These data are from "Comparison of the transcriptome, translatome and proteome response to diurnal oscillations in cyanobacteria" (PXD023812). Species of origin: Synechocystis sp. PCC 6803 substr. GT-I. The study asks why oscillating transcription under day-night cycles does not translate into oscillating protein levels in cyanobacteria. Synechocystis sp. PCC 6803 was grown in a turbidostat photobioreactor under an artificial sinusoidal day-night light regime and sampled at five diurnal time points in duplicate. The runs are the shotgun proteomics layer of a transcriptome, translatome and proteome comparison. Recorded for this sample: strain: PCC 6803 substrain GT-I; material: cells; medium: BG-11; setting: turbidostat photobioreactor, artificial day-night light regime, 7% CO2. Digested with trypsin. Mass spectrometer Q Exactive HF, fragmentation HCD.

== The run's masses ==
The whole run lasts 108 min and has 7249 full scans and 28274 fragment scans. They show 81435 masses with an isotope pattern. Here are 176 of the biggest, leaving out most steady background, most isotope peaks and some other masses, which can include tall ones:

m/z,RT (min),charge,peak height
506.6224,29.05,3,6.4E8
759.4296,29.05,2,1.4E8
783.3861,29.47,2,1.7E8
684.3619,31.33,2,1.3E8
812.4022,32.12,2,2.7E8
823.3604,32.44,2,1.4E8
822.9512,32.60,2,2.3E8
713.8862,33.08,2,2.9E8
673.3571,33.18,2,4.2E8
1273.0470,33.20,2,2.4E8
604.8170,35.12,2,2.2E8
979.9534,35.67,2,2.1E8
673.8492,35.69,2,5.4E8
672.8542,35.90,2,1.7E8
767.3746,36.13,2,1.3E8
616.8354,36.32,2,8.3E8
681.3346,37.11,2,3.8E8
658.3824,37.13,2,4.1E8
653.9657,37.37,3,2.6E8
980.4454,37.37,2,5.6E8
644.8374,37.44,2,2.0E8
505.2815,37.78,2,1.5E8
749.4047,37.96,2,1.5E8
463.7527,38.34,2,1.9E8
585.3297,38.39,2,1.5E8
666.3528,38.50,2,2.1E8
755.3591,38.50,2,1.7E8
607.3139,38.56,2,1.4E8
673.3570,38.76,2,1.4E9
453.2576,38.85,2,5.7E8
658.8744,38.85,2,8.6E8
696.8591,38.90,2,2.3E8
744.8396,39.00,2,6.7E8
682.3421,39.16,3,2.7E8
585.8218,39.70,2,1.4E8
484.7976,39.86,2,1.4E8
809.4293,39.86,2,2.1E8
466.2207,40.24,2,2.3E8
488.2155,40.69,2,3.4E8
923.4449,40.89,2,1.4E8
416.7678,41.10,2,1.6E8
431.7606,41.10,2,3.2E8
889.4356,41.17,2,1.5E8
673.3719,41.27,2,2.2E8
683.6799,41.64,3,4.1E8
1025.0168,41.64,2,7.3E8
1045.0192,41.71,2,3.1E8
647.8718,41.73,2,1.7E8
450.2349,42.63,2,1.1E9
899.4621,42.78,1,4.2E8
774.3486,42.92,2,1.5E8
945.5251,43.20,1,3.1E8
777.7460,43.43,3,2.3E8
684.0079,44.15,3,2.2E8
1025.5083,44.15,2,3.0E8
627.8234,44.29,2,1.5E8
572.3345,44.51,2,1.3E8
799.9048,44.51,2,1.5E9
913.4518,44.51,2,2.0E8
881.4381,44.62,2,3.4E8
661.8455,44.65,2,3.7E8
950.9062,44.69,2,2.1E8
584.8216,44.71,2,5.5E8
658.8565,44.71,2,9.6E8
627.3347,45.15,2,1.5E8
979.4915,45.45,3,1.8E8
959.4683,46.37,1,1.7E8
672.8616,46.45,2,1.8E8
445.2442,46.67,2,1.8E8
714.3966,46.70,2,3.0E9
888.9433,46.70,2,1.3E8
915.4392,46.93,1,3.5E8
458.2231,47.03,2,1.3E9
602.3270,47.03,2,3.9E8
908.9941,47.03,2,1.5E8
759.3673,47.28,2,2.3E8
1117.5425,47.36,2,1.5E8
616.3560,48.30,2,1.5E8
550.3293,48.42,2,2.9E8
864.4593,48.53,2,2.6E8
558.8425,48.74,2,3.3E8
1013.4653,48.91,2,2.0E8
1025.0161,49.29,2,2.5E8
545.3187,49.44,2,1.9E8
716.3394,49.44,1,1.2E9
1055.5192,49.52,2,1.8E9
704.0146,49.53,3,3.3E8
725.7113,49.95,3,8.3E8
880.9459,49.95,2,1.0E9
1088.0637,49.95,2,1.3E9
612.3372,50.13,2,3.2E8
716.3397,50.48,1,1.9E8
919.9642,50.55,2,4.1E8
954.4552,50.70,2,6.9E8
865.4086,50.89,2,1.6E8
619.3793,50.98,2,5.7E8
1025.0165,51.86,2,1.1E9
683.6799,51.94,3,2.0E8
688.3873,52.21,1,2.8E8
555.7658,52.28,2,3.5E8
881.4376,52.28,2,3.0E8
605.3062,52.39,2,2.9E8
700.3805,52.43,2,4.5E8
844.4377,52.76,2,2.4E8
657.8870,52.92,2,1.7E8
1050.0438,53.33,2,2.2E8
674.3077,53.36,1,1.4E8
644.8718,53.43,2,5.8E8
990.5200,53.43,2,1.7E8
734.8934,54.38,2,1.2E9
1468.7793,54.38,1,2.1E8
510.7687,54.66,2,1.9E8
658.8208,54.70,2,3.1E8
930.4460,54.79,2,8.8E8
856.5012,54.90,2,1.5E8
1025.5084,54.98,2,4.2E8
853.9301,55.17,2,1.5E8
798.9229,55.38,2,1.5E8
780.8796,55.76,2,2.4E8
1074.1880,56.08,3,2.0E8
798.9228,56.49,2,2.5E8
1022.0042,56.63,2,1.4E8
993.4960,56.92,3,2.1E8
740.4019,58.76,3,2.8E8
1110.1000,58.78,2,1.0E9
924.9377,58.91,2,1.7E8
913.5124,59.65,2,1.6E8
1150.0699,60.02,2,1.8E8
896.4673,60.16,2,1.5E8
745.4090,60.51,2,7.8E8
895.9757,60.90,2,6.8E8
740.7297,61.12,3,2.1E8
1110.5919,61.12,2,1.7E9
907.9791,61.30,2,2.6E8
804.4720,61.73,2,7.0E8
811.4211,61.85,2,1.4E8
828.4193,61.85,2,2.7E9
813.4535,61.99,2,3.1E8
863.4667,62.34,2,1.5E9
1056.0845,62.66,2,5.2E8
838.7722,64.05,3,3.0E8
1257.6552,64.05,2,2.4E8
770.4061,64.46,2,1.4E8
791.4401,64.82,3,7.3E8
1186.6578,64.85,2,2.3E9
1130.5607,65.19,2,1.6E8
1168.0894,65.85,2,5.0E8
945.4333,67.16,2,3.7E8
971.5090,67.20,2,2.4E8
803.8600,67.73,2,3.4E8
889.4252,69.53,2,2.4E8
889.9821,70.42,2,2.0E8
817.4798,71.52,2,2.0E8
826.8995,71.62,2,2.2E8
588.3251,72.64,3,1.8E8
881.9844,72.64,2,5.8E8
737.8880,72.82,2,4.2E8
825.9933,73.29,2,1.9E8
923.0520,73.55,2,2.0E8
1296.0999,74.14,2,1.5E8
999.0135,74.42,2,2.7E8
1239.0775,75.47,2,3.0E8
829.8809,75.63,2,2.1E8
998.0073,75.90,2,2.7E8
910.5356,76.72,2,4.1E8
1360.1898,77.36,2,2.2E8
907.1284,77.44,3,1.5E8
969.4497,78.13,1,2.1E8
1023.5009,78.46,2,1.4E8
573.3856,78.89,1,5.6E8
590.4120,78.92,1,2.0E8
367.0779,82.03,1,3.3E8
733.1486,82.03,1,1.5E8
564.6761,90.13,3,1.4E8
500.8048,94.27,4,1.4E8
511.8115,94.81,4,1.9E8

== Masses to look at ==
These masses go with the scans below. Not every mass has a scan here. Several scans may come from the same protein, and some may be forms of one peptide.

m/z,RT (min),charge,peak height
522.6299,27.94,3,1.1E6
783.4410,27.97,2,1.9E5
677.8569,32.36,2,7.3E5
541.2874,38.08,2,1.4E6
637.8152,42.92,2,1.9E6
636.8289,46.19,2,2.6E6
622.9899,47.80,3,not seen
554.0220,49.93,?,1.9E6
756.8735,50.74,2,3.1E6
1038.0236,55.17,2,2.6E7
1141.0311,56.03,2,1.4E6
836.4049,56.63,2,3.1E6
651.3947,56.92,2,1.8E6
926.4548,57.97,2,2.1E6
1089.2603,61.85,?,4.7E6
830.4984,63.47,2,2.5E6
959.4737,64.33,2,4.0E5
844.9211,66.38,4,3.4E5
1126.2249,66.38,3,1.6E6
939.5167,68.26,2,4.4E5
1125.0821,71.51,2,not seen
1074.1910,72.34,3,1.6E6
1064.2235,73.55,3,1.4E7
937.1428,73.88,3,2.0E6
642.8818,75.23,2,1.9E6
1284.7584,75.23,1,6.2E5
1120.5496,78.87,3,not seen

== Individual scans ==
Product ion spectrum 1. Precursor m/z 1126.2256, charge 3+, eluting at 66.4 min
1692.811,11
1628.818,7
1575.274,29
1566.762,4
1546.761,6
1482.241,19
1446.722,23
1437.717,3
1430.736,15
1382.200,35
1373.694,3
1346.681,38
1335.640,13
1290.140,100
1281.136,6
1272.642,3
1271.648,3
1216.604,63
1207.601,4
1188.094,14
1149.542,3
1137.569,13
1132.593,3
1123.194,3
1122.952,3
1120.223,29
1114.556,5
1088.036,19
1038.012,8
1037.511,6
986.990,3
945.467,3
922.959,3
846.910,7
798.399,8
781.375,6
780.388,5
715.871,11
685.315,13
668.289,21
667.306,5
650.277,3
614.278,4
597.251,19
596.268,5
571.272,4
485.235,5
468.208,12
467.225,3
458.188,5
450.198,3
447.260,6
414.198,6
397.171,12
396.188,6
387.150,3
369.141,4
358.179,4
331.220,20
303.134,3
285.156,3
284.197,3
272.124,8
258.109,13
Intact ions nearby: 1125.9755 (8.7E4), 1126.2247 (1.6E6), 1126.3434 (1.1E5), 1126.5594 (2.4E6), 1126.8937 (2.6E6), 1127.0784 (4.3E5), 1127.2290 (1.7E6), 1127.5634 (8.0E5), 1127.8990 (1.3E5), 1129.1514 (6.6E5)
Possible peptides:
- QVGEAEAIFGTVTTQEVADAVEAATNQSLDRR (prob. 99%)
Protein: Large ribosomal subunit protein bL9 (rplI, P42352)
Fragment annotation: 258.109 is int. QE, 272.124 is int. AEA, 285.156 is b_3, 331.220 is y_2, 387.150 is int. GEAE, 396.188 is b_4-H2O, 397.171 is b_4-NH3, 414.198 is b_4, 467.225 is b_5-H2O, 468.208 is b_5-NH3, 485.235 is b_5, 596.268 is b_6-H2O, 597.251 is b_6-NH3, 614.278 is b_6, 667.306 is b_7-H2O, 668.289 is b_7-NH3, 685.315 is b_7, 715.871 is y_13^2, 780.388 is b_8-H2O, 781.375 is b_8-NH3, 798.399 is b_8, 922.959 is y_17^2, 945.467 is b_9, 986.990 is y_18^2, 1037.511 is y_19^2, 1038.012 is y_19^2 isotope, 1088.036 is y_20^2, 1114.556 is y_10-NH3, 1120.223 is p-H2O^3, 1137.569 is y_21^2, 1188.094 is y_22^2, 1207.601 is y_23-H2O^2, 1216.604 is y_23^2, 1281.136 is y_24-H2O^2, 1290.140 is y_24^2, 1346.681 is y_25^2, 1373.694 is y_26-NH3^2, 1382.200 is y_26^2, 1430.736 is y_13, 1437.717 is y_27-H2O^2, 1446.722 is y_27^2, 1482.241 is y_28^2, 1546.761 is y_29^2, 1566.762 is y_30-NH3^2, 1575.274 is y_30^2

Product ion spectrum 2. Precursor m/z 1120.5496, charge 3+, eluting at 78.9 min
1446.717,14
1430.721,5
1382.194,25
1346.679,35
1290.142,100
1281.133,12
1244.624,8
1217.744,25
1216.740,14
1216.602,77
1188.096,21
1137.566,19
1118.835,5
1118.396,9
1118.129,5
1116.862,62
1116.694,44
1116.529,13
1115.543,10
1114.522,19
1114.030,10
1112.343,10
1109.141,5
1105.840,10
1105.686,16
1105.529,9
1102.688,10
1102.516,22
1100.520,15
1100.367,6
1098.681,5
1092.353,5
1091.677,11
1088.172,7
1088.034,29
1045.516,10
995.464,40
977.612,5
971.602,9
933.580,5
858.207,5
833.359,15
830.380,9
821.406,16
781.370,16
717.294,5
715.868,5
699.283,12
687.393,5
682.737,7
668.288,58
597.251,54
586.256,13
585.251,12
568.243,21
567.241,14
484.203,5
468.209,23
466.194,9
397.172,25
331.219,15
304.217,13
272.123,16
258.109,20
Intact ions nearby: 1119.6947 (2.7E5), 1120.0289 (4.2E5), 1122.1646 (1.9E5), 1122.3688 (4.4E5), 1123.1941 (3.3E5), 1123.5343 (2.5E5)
Against scan 1, the neutral mass is about 17.03 Da lighter. Recurring here: that scan's y_20^2, y_21^2, y_22^2, y_23^2, y_24^2, y_25^2, y_26^2 and y_27^2. Moved by the same mass: that scan's b_4 to 397.172, b_5 to 468.209, b_6 to 597.251, b_7 to 668.288, b_8 to 781.370.
Possible peptides:
- (pyro)-QVGEAEAIFGTVTTQEVADAVEAATNQSLDRR (prob. 90%)
Protein: Large ribosomal subunit protein bL9 (rplI, P42352)
Fragment annotation: 258.109 is int. QE, 272.123 is int. AEA, 331.219 is y_2, 397.172 is b_4, 468.209 is b_5, 597.251 is b_6, 668.288 is b_7, 715.868 is y_13^2, 781.370 is b_8, 1088.034 is y_20^2, 1137.566 is y_21^2, 1188.096 is y_22^2, 1216.602 is y_23^2, 1281.133 is y_24-H2O^2, 1290.142 is y_24^2, 1346.679 is y_25^2, 1382.194 is y_26^2, 1430.721 is y_13, 1446.717 is y_27^2

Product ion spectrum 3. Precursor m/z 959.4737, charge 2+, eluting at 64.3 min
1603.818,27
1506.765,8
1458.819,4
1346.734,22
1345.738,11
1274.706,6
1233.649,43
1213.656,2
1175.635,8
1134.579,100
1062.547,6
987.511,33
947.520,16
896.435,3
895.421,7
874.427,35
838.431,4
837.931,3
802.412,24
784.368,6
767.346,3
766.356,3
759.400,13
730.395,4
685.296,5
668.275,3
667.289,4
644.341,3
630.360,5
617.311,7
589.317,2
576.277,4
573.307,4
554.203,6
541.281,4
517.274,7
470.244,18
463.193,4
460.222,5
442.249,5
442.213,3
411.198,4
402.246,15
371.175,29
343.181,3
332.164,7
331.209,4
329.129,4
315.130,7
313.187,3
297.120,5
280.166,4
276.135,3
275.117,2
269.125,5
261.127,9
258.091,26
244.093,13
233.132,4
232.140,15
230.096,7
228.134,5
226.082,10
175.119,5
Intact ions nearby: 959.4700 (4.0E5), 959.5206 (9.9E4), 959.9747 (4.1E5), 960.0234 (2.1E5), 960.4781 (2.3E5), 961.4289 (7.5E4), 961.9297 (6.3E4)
Possible peptides:
- ENAPC(cam)LVFIDEIDAVGR (prob. 99%)
Protein: ATP-dependent zinc metalloprotease FtsH 1 (ftsH1, P73179)
Fragment annotation: 175.119 is y_1, 226.082 is b_2-H2O, 228.134 is int. AVG, 230.096 is int. PC(cam)-CO, 232.140 is y_2, 244.093 is b_2, 258.091 is int. PC(cam), 297.120 is b_3-H2O, 315.130 is b_3, 329.129 is int. APC(cam), 331.209 is y_3, 371.175 is int. PC(cam)L, 402.246 is y_4, 442.213 is int. APC(cam)L, 470.244 is int. PC(cam)LV, 517.274 is y_5, 554.203 is b_5-H2O, 617.311 is int. PC(cam)LVF, 630.360 is y_6, 667.289 is b_6-H2O, 668.275 is b_6-NH3, 685.296 is b_6, 730.395 is int. PC(cam)LVFI, 759.400 is y_7, 766.356 is b_7-H2O, 767.346 is b_7-NH3, 784.368 is b_7, 802.412 is y_14^2, 837.931 is y_15^2, 838.431 is y_15^2 isotope, 874.427 is y_8, 987.511 is y_9, 1134.579 is y_10, 1233.649 is y_11, 1346.734 is y_12, 1506.765 is y_13, 1603.818 is y_14
Probably co-isolated: M(ox)LAQLAVLDPAAFSEVVK/2 at m/z 959.52, with 261.127 is b_2, 332.164 is b_3, 460.222 is b_4, 573.307 is b_5, 644.341 is b_6, 947.520 is y_9, 1062.547 is y_10, 1175.635 is y_11, 1274.706 is y_12, 1345.738 is y_13, 1458.819 is y_14

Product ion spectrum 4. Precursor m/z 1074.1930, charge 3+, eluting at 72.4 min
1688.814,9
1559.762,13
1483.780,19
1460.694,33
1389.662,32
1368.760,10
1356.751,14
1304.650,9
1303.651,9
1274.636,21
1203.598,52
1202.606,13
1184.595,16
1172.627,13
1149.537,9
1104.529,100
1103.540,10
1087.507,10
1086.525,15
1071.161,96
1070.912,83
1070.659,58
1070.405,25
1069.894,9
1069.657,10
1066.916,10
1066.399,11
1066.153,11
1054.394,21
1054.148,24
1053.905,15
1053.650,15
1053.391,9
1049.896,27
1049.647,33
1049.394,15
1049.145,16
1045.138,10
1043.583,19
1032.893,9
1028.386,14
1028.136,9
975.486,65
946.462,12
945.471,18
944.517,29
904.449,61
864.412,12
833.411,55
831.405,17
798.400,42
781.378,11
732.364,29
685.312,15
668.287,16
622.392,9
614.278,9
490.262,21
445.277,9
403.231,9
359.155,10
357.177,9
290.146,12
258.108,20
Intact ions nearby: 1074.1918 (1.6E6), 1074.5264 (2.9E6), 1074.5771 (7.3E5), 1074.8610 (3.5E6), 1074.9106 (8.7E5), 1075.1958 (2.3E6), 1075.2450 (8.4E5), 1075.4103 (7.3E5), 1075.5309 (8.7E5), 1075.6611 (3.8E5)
Against scan 1, this peptide measures about 156.10 Da lighter. The peaks in common include that scan's b_6, b_7, b_8 and b_9. Shifted by that mass: that scan's y_13 to 1274.636 (y_12 here).
Possible peptides:
- QVGEAEAIFGTVTTQEVADAVEAATNQSLDR (prob. 99%)
Protein: Large ribosomal subunit protein bL9 (rplI, P42352)
Fragment annotation: 258.108 is int. QE, 290.146 is y_2, 357.177 is int. QEV, 359.155 is int. TQE, 403.231 is y_3, 490.262 is y_4, 614.278 is b_6, 668.287 is b_7-NH3, 685.312 is b_7, 732.364 is y_6, 781.378 is b_8-NH3, 798.400 is b_8, 833.411 is y_7, 904.449 is y_8, 945.471 is b_9, 975.486 is y_9, 1087.507 is y_10-NH3, 1103.540 is b_11, 1104.529 is y_10, 1184.595 is b_12-H2O, 1202.606 is b_12, 1203.598 is y_11, 1274.636 is y_12, 1303.651 is b_13, 1304.650 is b_13 isotope, 1389.662 is y_13, 1460.694 is y_14, 1559.762 is y_15, 1688.814 is y_16
Probably co-isolated: VALGPAIAGEVYQVDPWVALEVGQSVQAVQK/3 at m/z 1074.58, with 445.277 is y_4, 622.392 is b_7, 944.517 is y_9, 1043.583 is y_10, 1172.627 is y_11, 1356.751 is y_13, 1368.760 is b_14, 1483.780 is b_15

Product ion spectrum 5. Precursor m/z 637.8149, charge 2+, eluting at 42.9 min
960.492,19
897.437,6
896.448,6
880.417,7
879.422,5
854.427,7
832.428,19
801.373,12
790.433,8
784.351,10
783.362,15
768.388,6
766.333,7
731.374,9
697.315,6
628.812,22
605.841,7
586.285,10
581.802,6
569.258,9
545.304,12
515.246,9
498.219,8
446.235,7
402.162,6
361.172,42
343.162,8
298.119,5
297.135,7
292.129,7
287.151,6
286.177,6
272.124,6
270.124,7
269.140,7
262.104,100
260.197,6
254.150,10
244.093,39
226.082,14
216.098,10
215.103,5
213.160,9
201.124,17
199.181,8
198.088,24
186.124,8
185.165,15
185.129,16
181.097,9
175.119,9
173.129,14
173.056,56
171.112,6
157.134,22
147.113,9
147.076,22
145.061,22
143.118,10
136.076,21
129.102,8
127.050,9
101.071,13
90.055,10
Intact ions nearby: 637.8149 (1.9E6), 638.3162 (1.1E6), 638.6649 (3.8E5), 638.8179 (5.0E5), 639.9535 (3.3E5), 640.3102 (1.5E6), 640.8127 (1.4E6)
Possible peptides:
- QWQTWVEAAR (prob. 90%)
Protein: Glutaminase (glsA, P73903)
Fragment annotation: 101.071 is a_1, 175.119 is y_1, 287.151 is a_2, 297.135 is b_2-H2O, 298.119 is b_2-NH3, 446.235 is y_4, 545.304 is y_5, 628.812 is p-H2O^2, 731.374 is y_6, 832.428 is y_7, 960.492 is y_8

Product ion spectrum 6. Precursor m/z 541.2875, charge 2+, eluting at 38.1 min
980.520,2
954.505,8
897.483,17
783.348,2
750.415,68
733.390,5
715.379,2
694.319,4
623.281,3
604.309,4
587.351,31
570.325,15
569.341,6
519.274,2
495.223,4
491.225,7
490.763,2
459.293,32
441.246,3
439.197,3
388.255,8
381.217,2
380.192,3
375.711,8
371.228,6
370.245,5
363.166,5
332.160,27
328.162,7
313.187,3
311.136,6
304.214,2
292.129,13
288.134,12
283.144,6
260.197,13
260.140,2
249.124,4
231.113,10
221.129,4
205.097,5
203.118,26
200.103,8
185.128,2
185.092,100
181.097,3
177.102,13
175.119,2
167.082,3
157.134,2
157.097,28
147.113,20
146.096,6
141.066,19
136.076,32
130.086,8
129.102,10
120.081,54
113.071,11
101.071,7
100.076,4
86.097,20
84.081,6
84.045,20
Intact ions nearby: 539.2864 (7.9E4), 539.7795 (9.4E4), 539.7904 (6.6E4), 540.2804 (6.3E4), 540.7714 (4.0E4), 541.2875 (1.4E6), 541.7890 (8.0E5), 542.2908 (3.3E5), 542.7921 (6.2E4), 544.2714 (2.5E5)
Possible peptides:
- (+26)-TGFYQAQIK (prob. 85%)
Protein: Large ribosomal subunit protein bL9 (rplI, P42352)
Fragment annotation: 84.045 is imm(Q-NH3), 84.081 is imm(K-NH3), 86.097 is imm(L/I), 100.076 is a_1, 101.071 is imm(Q), 120.081 is imm(F), 129.102 is y_1-H2O, 130.086 is y_1-NH3, 136.076 is imm(Y), 147.113 is y_1, 157.097 is a_2, 167.082 is b_2-H2O, 177.102 is int. GF-CO, 185.092 is b_2, 200.103 is int. QA, 205.097 is int. GF, 260.197 is y_2, 292.129 is int. YQ, 313.187 is int. AQI, 328.162 is int. QAQ, 332.160 is b_3, 363.166 is int. YQA, 370.245 is y_3-H2O, 371.228 is y_3-NH3, 375.711 is y_6^2, 388.255 is y_3, 439.197 is int. FYQ, 441.246 is int. QAQI, 459.293 is y_4, 491.225 is int. YQAQ, 495.223 is b_4, 570.325 is y_5-NH3, 587.351 is y_5, 623.281 is b_5, 694.319 is b_6, 733.390 is y_6-NH3, 750.415 is y_6, 897.483 is y_7, 954.505 is y_8

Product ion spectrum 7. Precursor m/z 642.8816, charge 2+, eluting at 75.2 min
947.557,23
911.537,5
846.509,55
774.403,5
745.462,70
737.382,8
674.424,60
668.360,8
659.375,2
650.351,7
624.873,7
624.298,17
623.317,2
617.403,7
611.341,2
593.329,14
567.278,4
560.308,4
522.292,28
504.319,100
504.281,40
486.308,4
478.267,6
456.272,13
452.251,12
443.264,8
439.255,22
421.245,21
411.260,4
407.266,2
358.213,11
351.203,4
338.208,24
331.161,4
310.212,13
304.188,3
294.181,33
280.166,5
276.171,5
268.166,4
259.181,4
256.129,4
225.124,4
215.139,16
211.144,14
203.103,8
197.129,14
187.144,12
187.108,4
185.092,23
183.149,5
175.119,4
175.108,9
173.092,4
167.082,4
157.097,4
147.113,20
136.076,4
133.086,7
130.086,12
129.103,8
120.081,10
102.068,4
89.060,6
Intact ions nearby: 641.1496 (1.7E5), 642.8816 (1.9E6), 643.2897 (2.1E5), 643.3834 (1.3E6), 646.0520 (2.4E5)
Possible peptides:
- (pyro)-QLLTTAGLPLFK (prob. 99%)
Protein: ParA family chromosome partitioning protein (sll6036, Q6YRW8)
Fragment annotation: 120.081 is imm(F), 129.103 is y_1-H2O, 130.086 is y_1-NH3, 147.113 is y_1, 173.092 is int. TA, 175.108 is int. TT-CO, 183.149 is int. LP-CO, 185.092 is int. TT-H2O, 187.144 is int. LT-CO, 197.129 is a_2, 203.103 is int. TT, 211.144 is int. LP, 215.139 is int. LT, 225.124 is b_2, 268.166 is int. GLP, 276.171 is y_2-H2O, 294.181 is y_2, 310.212 is a_3, 331.161 is int. TTAG, 338.208 is b_3, 358.213 is int. PLF, 407.266 is y_3, 411.260 is a_4, 421.245 is b_4-H2O, 439.255 is b_4, 486.308 is y_4-H2O, 504.319 is y_4, 522.292 is b_5-H2O, 593.329 is b_6-H2O, 611.341 is b_6, 617.403 is y_5, 650.351 is b_7-H2O, 668.360 is b_7, 674.424 is y_6, 745.462 is y_7, 846.509 is y_8, 947.557 is y_9

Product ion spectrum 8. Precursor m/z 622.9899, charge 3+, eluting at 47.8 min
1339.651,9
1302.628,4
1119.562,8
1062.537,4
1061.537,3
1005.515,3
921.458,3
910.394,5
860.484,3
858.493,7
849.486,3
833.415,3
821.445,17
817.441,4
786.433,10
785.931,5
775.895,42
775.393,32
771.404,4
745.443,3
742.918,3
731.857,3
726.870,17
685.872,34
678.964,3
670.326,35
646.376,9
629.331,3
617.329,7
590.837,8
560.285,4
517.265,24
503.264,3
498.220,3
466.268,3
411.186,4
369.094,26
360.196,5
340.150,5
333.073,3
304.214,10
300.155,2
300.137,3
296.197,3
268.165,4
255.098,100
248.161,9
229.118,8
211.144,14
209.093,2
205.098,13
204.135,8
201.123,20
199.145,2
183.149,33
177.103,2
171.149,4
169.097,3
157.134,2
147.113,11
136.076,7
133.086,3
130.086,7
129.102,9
Possible peptides:
- FGIPLGYGGPHAAYFATK (prob. 99%)
Protein: Glycine dehydrogenase (decarboxylating) (gcvP, P74416)
Fragment annotation: 129.102 is y_1-H2O, 130.086 is y_1-NH3, 136.076 is imm(Y), 147.113 is y_1, 177.103 is a_2, 205.098 is b_2, 248.161 is y_2, 268.165 is int. GIP, 466.268 is y_4, 503.264 is y_9^2, 517.265 is y_15^3, 560.285 is y_11^2, 629.331 is y_5, 670.326 is y_13^2, 726.870 is y_14^2, 771.404 is y_7, 775.393 is y_15^2, 775.895 is y_15^2 isotope, 1005.515 is y_9, 1062.537 is y_10, 1119.562 is y_11, 1339.651 is y_13

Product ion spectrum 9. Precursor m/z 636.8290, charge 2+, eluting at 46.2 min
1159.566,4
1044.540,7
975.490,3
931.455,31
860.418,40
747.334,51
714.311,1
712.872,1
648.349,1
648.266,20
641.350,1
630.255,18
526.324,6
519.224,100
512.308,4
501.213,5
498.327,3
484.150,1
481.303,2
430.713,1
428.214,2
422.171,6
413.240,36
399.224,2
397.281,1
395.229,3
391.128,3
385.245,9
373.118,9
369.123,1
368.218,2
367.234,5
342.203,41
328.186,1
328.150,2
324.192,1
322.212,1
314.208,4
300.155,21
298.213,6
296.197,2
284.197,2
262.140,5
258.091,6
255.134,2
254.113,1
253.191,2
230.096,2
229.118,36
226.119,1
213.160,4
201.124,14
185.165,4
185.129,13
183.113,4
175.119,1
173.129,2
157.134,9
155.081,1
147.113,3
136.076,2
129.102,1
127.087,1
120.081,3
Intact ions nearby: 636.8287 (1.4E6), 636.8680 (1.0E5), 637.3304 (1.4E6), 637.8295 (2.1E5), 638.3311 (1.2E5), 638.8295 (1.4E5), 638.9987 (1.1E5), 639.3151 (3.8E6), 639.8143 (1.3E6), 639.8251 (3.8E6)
Possible peptides:
- LDLAIVEPC(cam)DK (prob. 99%)
Protein: Slr0876 protein (slr0876, P73556)
Fragment annotation: 129.102 is y_1-H2O, 147.113 is y_1, 157.134 is int. LA-CO, 185.129 is int. LA, 185.165 is int. IV-CO, 201.124 is a_2, 213.160 is int. IV, 229.118 is b_2, 230.096 is int. PC(cam)-CO, 258.091 is int. PC(cam), 262.140 is y_2, 284.197 is int. AIV, 298.213 is int. LAI, 300.155 is int. DLA, 314.208 is a_3, 324.192 is b_3-H2O, 342.203 is b_3, 373.118 is int. PC(cam)D, 385.245 is a_4, 395.229 is b_4-H2O, 397.281 is int. LAIV, 413.240 is b_4, 422.171 is y_3, 430.713 is y_7^2, 498.327 is a_5, 501.213 is y_4-H2O, 519.224 is y_4, 526.324 is b_5, 630.255 is y_5-H2O, 648.266 is y_5, 747.334 is y_6, 860.418 is y_7, 931.455 is y_8, 1044.540 is y_9, 1159.566 is y_10

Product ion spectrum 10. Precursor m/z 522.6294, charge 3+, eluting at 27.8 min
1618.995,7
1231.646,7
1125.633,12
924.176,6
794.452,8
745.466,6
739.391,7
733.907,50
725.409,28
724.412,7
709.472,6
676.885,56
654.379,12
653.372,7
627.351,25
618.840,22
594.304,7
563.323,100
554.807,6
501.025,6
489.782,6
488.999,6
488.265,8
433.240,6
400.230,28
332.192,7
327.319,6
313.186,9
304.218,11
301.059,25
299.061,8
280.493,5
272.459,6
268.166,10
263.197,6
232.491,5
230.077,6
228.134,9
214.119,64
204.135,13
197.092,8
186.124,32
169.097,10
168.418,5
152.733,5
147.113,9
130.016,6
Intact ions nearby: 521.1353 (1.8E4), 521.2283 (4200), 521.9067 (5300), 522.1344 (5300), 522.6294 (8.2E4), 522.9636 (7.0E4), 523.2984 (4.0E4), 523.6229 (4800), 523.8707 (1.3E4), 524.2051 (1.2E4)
Possible peptides:
- VNVQPIREAVQQGK (prob. 99%)
Protein: Slr1334 protein (slr1334, P74027)
Fragment annotation: 147.113 is y_1, 186.124 is a_2, 197.092 is b_2-NH3, 204.135 is y_2, 214.119 is b_2, 228.134 is int. VQ, 313.186 is b_3, 332.192 is y_3, 554.807 is y_10-NH3^2, 563.323 is y_10^2, 618.840 is y_11-NH3^2, 627.351 is y_11^2, 676.885 is y_12^2, 733.907 is y_13^2, 1125.633 is y_10

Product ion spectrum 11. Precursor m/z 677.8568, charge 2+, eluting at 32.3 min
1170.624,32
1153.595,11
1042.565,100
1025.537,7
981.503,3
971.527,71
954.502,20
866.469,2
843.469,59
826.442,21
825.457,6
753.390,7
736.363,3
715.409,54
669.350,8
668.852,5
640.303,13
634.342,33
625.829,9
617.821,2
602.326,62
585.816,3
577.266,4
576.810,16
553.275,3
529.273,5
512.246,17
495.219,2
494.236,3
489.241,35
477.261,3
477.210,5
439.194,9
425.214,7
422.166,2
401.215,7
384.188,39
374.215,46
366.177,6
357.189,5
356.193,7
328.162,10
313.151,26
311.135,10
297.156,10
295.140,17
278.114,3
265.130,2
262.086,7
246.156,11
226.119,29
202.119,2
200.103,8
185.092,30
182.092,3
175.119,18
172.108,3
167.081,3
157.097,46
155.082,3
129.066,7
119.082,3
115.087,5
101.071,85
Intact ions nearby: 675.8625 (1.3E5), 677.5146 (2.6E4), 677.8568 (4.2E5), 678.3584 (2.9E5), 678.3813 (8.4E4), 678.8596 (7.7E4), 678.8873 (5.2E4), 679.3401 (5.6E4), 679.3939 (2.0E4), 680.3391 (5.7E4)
Possible peptides:
- SPQAQQILDQAR (prob. 99%)
Protein: beta-fructofuranosidase (lim17, P74573)
Fragment annotation: 101.071 is imm(Q), 157.097 is a_2, 167.081 is b_2-H2O, 172.108 is int. QA-CO, 175.119 is y_1, 185.092 is b_2, 200.103 is int. QA, 226.119 is int. PQ, 246.156 is y_2, 295.140 is b_3-H2O, 297.156 is int. PQA, 313.151 is b_3, 328.162 is int. QAQ, 356.193 is a_4, 357.189 is y_3-NH3, 366.177 is b_4-H2O, 374.215 is y_3, 384.188 is b_4, 425.214 is int. PQAQ, 477.261 is y_8-H2O^2, 489.241 is y_4, 494.236 is b_5-H2O, 495.219 is b_5-NH3, 512.246 is b_5, 553.275 is int. PQAQQ, 576.810 is y_10-H2O^2, 585.816 is y_10^2, 602.326 is y_5, 625.829 is y_11-NH3^2, 634.342 is y_11^2, 640.303 is b_6, 668.852 is p-H2O^2, 669.350 is p-NH3^2, 715.409 is y_6, 736.363 is b_7-NH3, 753.390 is b_7, 825.457 is y_7-H2O, 826.442 is y_7-NH3, 843.469 is y_7, 866.469 is b_8, 954.502 is y_8-NH3, 971.527 is y_8, 981.503 is b_9, 1025.537 is y_9-NH3, 1042.565 is y_9, 1153.595 is y_10-NH3, 1170.624 is y_10

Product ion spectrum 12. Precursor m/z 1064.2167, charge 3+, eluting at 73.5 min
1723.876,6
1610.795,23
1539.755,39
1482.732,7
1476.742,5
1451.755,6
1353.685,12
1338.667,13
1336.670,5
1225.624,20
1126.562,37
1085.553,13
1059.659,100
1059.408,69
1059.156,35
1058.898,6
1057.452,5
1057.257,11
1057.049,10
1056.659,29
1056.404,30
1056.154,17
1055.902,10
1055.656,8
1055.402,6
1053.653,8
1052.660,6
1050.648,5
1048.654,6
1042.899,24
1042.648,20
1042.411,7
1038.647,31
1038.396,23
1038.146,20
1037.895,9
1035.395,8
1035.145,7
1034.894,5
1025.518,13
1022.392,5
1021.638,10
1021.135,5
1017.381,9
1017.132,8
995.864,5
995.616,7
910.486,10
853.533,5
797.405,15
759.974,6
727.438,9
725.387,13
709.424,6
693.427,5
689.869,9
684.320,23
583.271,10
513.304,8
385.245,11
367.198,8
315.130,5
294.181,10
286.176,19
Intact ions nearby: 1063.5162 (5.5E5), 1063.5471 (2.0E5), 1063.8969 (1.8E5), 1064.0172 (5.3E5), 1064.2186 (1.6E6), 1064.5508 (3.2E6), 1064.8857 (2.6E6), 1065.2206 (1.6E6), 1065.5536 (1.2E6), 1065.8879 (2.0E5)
Possible peptides:
- TALVQTLNEN(deam)PLTAIAGEQVTDLLTTDGYK (prob. 60%)
- TALVQTLN(deam)ENPLTAIAGEQVTDLLTTDGYK (prob. 35%)
Protein: Slr1334 protein (slr1334, P74027)
Fragment annotation for the first candidate: 286.176 is b_3, 315.130 is int. GEQ, 367.198 is y_3, 385.245 is b_4, 513.304 is b_5, 583.271 is y_5, 684.320 is y_6, 709.424 is b_7-H2O, 727.438 is b_7, 797.405 is y_7, 910.486 is y_8, 1025.518 is y_9, 1085.553 is b_10, 1126.562 is y_10, 1225.624 is y_11, 1336.670 is y_12-NH3, 1353.685 is y_12, 1482.732 is y_13, 1539.755 is y_14, 1610.795 is y_15, 1723.876 is y_16

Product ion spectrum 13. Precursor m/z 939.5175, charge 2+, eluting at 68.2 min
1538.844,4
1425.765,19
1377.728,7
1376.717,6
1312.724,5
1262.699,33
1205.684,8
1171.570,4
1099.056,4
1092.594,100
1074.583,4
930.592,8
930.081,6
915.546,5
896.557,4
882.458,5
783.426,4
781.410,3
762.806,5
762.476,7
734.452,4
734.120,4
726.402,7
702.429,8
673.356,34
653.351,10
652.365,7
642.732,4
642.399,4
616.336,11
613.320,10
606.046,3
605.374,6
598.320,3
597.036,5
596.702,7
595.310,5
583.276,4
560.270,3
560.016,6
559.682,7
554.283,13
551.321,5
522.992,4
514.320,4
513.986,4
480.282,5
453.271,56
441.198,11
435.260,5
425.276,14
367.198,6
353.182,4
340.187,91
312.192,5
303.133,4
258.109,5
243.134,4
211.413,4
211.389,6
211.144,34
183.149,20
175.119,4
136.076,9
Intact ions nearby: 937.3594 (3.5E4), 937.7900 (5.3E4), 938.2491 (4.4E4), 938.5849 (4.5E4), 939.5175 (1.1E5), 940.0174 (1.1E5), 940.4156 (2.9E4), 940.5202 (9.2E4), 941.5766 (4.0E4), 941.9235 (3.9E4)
Possible peptides:
- (+26)-LAELYGIPLTETAIGYK (prob. 90%)
Protein: Slr1334 protein (slr1334, P74027)
Fragment annotation: 136.076 is imm(Y), 183.149 is a_2, 211.144 is b_2, 243.134 is int. EL, 312.192 is a_3, 340.187 is b_3, 367.198 is y_3, 425.276 is a_4, 435.260 is b_4-H2O, 453.271 is b_4, 480.282 is y_4, 551.321 is y_5, 598.320 is b_5-H2O, 613.320 is int. PLTETA, 616.336 is b_5, 652.365 is y_6, 673.356 is b_6, 781.410 is y_7, 882.458 is y_8, 1074.583 is y_10-H2O, 1092.594 is y_10, 1205.684 is y_11, 1262.699 is y_12, 1425.765 is y_13, 1538.844 is y_14

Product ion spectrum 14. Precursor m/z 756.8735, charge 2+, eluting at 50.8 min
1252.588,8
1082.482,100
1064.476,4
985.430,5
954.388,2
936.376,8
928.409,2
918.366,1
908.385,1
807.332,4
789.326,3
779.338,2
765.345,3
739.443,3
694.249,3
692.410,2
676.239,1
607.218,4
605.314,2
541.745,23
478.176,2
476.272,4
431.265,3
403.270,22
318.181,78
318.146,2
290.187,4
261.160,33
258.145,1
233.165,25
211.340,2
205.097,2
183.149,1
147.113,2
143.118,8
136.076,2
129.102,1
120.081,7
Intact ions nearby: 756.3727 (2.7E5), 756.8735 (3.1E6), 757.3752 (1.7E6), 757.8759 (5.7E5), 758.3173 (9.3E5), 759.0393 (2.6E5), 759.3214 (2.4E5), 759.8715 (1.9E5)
Possible peptides:
- IFGIPGYC(cam)ESLEK (prob. 99%)
Protein: Slr0876 protein (slr0876, P73556)
Fragment annotation: 120.081 is imm(F), 129.102 is y_1-H2O, 136.076 is imm(Y), 147.113 is y_1, 205.097 is int. FG, 233.165 is a_2, 258.145 is y_2-H2O, 261.160 is b_2, 290.187 is a_3, 318.146 is int. PGY, 318.181 is b_3, 403.270 is a_4, 431.265 is b_4, 476.272 is y_4, 478.176 is int. PGYC(cam), 541.745 is y_9^2, 605.314 is y_5, 607.218 is int. PGYC(cam)E, 694.249 is int. PGYC(cam)ES, 765.345 is y_6, 928.409 is y_7, 985.430 is y_8, 1064.476 is y_9-H2O, 1082.482 is y_9, 1252.588 is y_11

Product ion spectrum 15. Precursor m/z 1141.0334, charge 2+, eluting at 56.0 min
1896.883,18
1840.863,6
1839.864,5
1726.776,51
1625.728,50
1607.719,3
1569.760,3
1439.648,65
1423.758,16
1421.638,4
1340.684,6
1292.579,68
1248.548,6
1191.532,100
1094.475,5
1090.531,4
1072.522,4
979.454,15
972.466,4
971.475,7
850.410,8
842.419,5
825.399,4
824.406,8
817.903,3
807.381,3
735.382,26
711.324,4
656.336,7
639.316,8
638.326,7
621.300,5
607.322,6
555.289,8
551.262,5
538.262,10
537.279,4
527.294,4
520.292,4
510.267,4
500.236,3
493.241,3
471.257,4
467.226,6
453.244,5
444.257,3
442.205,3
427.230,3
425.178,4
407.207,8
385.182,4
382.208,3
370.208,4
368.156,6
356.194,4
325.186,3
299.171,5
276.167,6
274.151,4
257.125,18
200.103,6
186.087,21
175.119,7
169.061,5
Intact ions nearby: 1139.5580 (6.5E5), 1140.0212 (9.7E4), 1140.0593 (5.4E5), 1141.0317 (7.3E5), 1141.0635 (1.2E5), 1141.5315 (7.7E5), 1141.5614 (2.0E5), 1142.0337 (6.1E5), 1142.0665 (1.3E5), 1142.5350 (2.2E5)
Possible peptides:
- GQAQGLTWFTPDEDQSLMTR (prob. 99%)
Protein: ATP-dependent zinc metalloprotease FtsH 1 (ftsH1, P73179)
Fragment annotation: 169.061 is b_2-NH3, 175.119 is y_1, 186.087 is b_2, 200.103 is int. QA, 257.125 is b_3, 276.167 is y_2, 299.171 is int. QGL, 368.156 is b_4-NH3, 370.208 is int. AQGL, 385.182 is b_4, 407.207 is y_3, 425.178 is b_5-NH3, 442.205 is b_5, 520.292 is y_4, 527.294 is a_6, 537.279 is b_6-H2O, 538.262 is b_6-NH3, 555.289 is b_6, 607.322 is y_5, 638.326 is b_7-H2O, 639.316 is b_7-NH3, 656.336 is b_7, 711.324 is y_12-H2O^2, 735.382 is y_6, 824.406 is b_8-H2O, 842.419 is b_8, 850.410 is y_7, 971.475 is b_9-H2O, 972.466 is b_9-NH3, 979.454 is y_8, 1072.522 is b_10-H2O, 1090.531 is b_10, 1094.475 is y_9, 1191.532 is y_10, 1292.579 is y_11, 1421.638 is y_12-H2O, 1439.648 is y_12, 1607.719 is y_13-H2O, 1625.728 is y_13, 1726.776 is y_14, 1839.864 is y_15, 1840.863 is y_15 isotope, 1896.883 is y_16

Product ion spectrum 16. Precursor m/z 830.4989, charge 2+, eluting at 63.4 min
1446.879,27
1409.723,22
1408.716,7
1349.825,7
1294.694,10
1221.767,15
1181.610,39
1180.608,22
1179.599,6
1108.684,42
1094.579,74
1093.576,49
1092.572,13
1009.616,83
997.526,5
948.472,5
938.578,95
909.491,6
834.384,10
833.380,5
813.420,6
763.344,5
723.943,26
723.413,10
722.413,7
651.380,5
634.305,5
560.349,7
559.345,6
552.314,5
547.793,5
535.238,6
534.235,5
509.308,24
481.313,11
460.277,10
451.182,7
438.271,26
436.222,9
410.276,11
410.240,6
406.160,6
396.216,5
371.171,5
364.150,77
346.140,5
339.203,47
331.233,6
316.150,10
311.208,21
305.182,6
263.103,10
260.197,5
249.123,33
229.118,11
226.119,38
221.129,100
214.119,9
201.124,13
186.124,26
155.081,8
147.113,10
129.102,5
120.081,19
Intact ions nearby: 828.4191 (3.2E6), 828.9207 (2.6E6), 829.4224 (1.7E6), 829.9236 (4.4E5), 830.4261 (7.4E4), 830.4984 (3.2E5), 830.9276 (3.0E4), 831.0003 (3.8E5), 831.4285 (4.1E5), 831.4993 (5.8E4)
Possible peptides:
- NVPGALVAPLQLLAQR (prob. 90%)
Protein: Prephenate dehydratase (pheA, P72808)
Fragment annotation: 186.124 is a_2, 214.119 is b_2, 226.119 is int. PGA, 339.203 is int. PLQ, 410.240 is int. APLQ, 438.271 is int. PGALV, 509.308 is int. PGALVA, 552.314 is b_6, 651.380 is b_7, 722.413 is b_8, 723.943 is y_14^2, 938.578 is y_8, 1009.616 is y_9, 1108.684 is y_10, 1221.767 is y_11, 1349.825 is y_13, 1446.879 is y_14

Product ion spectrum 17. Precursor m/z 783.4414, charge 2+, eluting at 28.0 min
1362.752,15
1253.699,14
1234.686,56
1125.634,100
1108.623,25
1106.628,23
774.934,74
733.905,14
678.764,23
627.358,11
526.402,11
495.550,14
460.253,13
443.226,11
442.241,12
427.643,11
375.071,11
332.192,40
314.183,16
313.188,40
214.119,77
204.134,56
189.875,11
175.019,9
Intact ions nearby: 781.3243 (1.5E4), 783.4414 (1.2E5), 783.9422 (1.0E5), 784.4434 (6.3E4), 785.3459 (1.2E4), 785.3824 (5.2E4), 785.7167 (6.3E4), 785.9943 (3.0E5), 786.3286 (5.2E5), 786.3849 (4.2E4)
The same neutral mass as scan 10, in a different charge state and at about the same time. Shared peaks include scan 10's b_2, b_3, y_2, y_3, y_10, y_11^2 and y_13^2.
Possible peptides:
- VNVQPIREAVQQGK (prob. 99%)
Protein: Slr1334 protein (slr1334, P74027)
Fragment annotation: 204.134 is y_2, 214.119 is b_2, 313.188 is b_3, 314.183 is y_3-H2O, 332.192 is y_3, 442.241 is y_4-H2O, 443.226 is y_4-NH3, 460.253 is y_4, 627.358 is y_11^2, 733.905 is y_13^2, 774.934 is p-NH3^2, 1106.628 is b_10, 1108.623 is y_10-NH3, 1125.634 is y_10, 1234.686 is b_11, 1253.699 is y_11, 1362.752 is b_12

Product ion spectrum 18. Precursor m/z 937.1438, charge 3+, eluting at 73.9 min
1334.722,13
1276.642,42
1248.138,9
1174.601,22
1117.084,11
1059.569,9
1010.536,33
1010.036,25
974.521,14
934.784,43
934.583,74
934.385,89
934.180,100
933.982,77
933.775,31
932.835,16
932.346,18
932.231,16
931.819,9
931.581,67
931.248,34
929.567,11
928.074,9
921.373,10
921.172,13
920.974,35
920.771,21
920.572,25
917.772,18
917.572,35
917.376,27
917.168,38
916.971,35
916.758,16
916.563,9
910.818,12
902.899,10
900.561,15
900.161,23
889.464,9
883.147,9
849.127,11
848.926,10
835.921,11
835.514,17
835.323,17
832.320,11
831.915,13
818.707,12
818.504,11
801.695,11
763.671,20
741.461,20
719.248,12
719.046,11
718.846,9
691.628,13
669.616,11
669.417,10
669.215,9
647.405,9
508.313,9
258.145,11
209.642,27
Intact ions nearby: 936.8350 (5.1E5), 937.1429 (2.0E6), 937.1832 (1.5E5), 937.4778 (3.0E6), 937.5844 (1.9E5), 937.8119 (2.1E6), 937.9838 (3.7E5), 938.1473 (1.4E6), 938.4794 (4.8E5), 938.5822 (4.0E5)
Possible peptides:
- TGVGFDDVAGIDEAKEELQEVVTFLK (prob. 90%)
Protein: ATP-dependent zinc metalloprotease FtsH 1 (ftsH1, P73179)
Fragment annotation: 258.145 is b_3, 508.313 is y_4, 889.464 is y_15^2, 974.521 is y_17^2, 1010.036 is y_18^2, 1010.536 is y_18^2 isotope, 1059.569 is y_19^2, 1117.084 is y_20^2, 1174.601 is y_21^2, 1248.138 is y_22^2, 1276.642 is y_23^2, 1334.722 is y_11

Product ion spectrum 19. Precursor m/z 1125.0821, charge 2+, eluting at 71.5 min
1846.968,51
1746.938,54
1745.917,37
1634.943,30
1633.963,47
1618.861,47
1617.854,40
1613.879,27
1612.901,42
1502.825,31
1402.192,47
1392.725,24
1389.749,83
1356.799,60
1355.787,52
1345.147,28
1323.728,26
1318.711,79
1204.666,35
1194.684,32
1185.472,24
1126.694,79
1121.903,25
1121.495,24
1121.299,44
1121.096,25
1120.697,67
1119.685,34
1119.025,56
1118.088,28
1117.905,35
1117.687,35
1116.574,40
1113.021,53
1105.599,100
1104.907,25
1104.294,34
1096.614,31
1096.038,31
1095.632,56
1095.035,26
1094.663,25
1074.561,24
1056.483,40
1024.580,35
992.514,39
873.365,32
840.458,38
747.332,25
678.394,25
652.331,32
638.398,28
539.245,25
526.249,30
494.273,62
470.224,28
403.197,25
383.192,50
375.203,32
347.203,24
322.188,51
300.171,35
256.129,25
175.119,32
Possible peptides:
- TPGFTGADLANVLNEAAIFTAR (prob. 99%)
Protein: ATP-dependent zinc metalloprotease FtsH 1 (ftsH1, P73179)
Fragment annotation: 175.119 is y_1, 256.129 is b_3, 347.203 is y_3, 375.203 is a_4, 403.197 is b_4, 494.273 is y_4, 678.394 is y_6, 747.332 is b_8, 992.514 is y_9, 1074.561 is y_21^2, 1105.599 is y_10, 1116.574 is p-NH3^2, 1204.666 is y_11, 1318.711 is y_12, 1389.749 is y_13, 1502.825 is y_14, 1617.854 is y_15, 1618.861 is y_15 isotope, 1745.917 is y_17, 1846.968 is y_18

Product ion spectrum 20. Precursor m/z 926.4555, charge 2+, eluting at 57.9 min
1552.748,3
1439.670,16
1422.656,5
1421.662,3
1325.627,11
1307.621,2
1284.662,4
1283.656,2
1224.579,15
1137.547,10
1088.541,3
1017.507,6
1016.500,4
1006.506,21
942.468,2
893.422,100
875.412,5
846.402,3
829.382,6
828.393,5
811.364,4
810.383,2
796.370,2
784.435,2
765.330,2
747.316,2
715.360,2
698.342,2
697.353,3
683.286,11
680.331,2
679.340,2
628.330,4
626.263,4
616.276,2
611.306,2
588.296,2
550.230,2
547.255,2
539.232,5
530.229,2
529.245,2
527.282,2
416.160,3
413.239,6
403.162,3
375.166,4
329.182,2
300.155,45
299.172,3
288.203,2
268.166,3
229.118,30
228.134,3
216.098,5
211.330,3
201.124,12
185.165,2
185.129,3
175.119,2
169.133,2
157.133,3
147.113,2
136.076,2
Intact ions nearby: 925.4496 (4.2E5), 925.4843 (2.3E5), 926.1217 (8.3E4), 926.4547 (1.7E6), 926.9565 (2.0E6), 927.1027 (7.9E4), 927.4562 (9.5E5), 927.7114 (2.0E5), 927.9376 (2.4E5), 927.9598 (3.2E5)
Possible peptides:
- DLALNTSMIPLGSC(cam)TMK (prob. 99%)
Protein: Glycine dehydrogenase (decarboxylating) (gcvP, P74416)
Fragment annotation: 147.113 is y_1, 157.133 is int. LA-CO, 185.129 is int. LA, 201.124 is a_2, 216.098 is int. NT, 228.134 is int. LN, 229.118 is b_2, 268.166 is int. PLG, 299.172 is int. ALN, 300.155 is b_3, 329.182 is int. LNT, 413.239 is b_4, 527.282 is b_5, 539.232 is y_4, 611.306 is b_6-NH3, 616.276 is int. PLGSC(cam)T, 626.263 is y_5, 628.330 is b_6, 683.286 is y_6, 697.353 is b_7-H2O, 698.342 is b_7-NH3, 715.360 is b_7, 796.370 is y_7, 828.393 is b_8-H2O, 829.382 is b_8-NH3, 846.402 is b_8, 875.412 is y_8-H2O, 893.422 is y_8, 942.468 is b_9-NH3, 1006.506 is y_9, 1137.547 is y_10, 1224.579 is y_11, 1307.621 is y_12-H2O, 1325.627 is y_12, 1421.662 is y_13-H2O, 1422.656 is y_13-H2O isotope, 1439.670 is y_13, 1552.748 is y_14

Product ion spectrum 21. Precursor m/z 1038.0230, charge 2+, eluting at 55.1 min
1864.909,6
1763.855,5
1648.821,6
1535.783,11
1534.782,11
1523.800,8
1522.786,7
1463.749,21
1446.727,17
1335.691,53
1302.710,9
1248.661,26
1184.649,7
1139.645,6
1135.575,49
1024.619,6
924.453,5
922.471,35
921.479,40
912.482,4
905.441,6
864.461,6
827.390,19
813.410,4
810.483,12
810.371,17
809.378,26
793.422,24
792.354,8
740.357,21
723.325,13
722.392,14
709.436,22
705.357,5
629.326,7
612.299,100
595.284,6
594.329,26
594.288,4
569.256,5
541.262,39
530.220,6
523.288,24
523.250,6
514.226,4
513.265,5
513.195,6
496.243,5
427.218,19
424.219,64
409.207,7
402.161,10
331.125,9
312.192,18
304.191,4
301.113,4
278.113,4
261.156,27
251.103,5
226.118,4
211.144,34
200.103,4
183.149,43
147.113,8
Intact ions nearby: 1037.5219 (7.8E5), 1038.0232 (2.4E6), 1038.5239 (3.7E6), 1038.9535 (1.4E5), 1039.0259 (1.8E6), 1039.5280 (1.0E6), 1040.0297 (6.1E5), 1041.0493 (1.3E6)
Possible peptides:
- SYIGMGYYDTITPPVIQR isolated at M+1 (prob. 75%)
Protein: Glycine dehydrogenase (decarboxylating) (gcvP, P74416), if the peptide is right
Fragment annotation: 251.103 is b_2, 709.436 is y_6, 810.483 is y_7, 912.482 is y_16^2, 1024.619 is y_9, 1139.645 is y_10, 1302.710 is y_11, 1522.786 is y_13, 1523.800 is y_13 isotope

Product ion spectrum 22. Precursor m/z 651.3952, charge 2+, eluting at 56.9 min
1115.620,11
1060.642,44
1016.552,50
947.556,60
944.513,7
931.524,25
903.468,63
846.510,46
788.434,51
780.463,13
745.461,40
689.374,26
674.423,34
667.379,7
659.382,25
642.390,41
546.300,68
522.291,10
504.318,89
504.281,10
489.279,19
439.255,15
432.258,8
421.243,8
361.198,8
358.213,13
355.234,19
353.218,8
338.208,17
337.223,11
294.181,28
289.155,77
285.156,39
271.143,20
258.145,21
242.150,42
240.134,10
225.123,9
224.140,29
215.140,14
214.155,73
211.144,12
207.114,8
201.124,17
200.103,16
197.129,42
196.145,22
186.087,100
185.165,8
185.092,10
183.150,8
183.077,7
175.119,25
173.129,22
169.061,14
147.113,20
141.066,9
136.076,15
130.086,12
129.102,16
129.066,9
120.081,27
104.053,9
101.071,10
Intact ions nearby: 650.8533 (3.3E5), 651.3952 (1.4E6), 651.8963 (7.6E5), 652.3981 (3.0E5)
Relative to scan 7, the neutral mass is about 17.03 Da heavier. The peaks in common include that scan's y_1, y_2, y_4, y_6, y_7, y_8 and y_9. Moved by the same mass: that scan's b_2 to 242.150, b_3 to 355.234.
Possible peptides:
- QLLTTAGLPLFK (prob. 99%)
Protein: ParA family chromosome partitioning protein (sll6036, Q6YRW8)
Fragment annotation: 101.071 is a_1, 120.081 is imm(F), 129.066 is int. AG, 129.102 is y_1-H2O, 130.086 is y_1-NH3, 147.113 is y_1, 183.150 is int. LP-CO, 197.129 is int. LT-H2O, 211.144 is int. LP, 214.155 is a_2, 215.140 is int. LT, 224.140 is b_2-H2O, 225.123 is b_2-NH3, 242.150 is b_2, 294.181 is y_2, 337.223 is b_3-H2O, 338.208 is b_3-NH3, 355.234 is b_3, 358.213 is int. PLF, 439.255 is b_4-NH3, 504.318 is y_4, 642.390 is p-H2O^2, 667.379 is b_7-H2O, 674.423 is y_6, 745.461 is y_7, 780.463 is b_8-H2O, 846.510 is y_8, 947.556 is y_9, 1060.642 is y_10
Probably co-isolated: ANVLDVSQLWR/2 at m/z 650.85, with 175.119 is y_1, 186.087 is b_2, 285.156 is b_3, 361.198 is y_2, 689.374 is y_5, 903.468 is y_7, 1016.552 is y_8, 1115.620 is y_9

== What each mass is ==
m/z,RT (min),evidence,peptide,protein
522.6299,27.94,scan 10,VNVQPIREAVQQGK,Slr1334 protein (P74027)
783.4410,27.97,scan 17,VNVQPIREAVQQGK,Slr1334 protein (P74027)
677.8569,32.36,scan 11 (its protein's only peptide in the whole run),SPQAQQILDQAR,lim17 (rests on one peptide)
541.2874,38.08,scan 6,(+26)-TGFYQAQIK,rplI
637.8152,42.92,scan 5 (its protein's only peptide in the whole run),QWQTWVEAAR,glsA (rests on one peptide)
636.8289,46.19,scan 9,LDLAIVEPC(cam)DK,Slr0876 protein (P73556)
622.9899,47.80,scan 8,FGIPLGYGGPHAAYFATK,gcvP
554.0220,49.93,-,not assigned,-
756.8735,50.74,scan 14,IFGIPGYC(cam)ESLEK,Slr0876 protein (P73556)
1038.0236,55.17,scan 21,SYIGMGYYDTITPPVIQR isolated at M+1 (uncertain),"gcvP, if the peptide is right"
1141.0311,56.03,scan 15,GQAQGLTWFTPDEDQSLMTR,ftsH1
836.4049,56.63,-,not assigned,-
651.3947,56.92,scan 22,QLLTTAGLPLFK,ParA family chromosome partitioning protein (Q6YRW8)
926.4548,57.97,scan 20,DLALNTSMIPLGSC(cam)TMK,gcvP
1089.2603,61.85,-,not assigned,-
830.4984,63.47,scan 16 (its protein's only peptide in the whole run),NVPGALVAPLQLLAQR,pheA (rests on one peptide)
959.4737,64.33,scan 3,ENAPC(cam)LVFIDEIDAVGR,ftsH1
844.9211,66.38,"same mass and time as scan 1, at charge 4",QVGEAEAIFGTVTTQEVADAVEAATNQSLDRR,rplI
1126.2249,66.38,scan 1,QVGEAEAIFGTVTTQEVADAVEAATNQSLDRR,rplI
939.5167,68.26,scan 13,(+26)-LAELYGIPLTETAIGYK,Slr1334 protein (P74027)
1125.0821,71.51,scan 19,TPGFTGADLANVLNEAAIFTAR,ftsH1
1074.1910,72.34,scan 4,QVGEAEAIFGTVTTQEVADAVEAATNQSLDR,rplI
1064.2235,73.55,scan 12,TALVQTLNEN(deam)PLTAIAGEQVTDLLTTDGYK (site uncertain),Slr1334 protein (P74027)
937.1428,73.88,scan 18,TGVGFDDVAGIDEAKEELQEVVTFLK,ftsH1
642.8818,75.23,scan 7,(pyro)-QLLTTAGLPLFK,ParA family chromosome partitioning protein (Q6YRW8)
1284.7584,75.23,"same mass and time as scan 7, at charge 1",(pyro)-QLLTTAGLPLFK,ParA family chromosome partitioning protein (Q6YRW8)
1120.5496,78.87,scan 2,(pyro)-QVGEAEAIFGTVTTQEVADAVEAATNQSLDRR,rplI

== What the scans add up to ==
- Scans 1, 2, 4 and 6: 3 peptides of Large ribosomal subunit protein bL9 (rplI, P42352). These scans cover residues 87-118 and 128-136 of its 152 residues.
- Scans 3, 15, 18 and 19: 4 peptides of ATP-dependent zinc metalloprotease FtsH 1 (ftsH1, P73179). These scans cover residues 206-231, 301-317, 412-433 and 498-517 of its 665 residues.
- Scans 8 and 20: 2 peptides of Glycine dehydrogenase (decarboxylating) (gcvP, P74416). These scans cover residues 291-308 and 517-533 of its 983 residues. Scan 21 may belong here too.
- Scans 9 and 14: 2 peptides of Slr0876 protein (slr0876, P73556). These scans cover residues 31-41 and 198-210 of its 409 residues.
- Scans 10, 12, 13 and 17: 3 peptides of Slr1334 protein (slr1334, P74027). These scans cover residues 171-184, 308-324 and 405-434 of its 490 residues.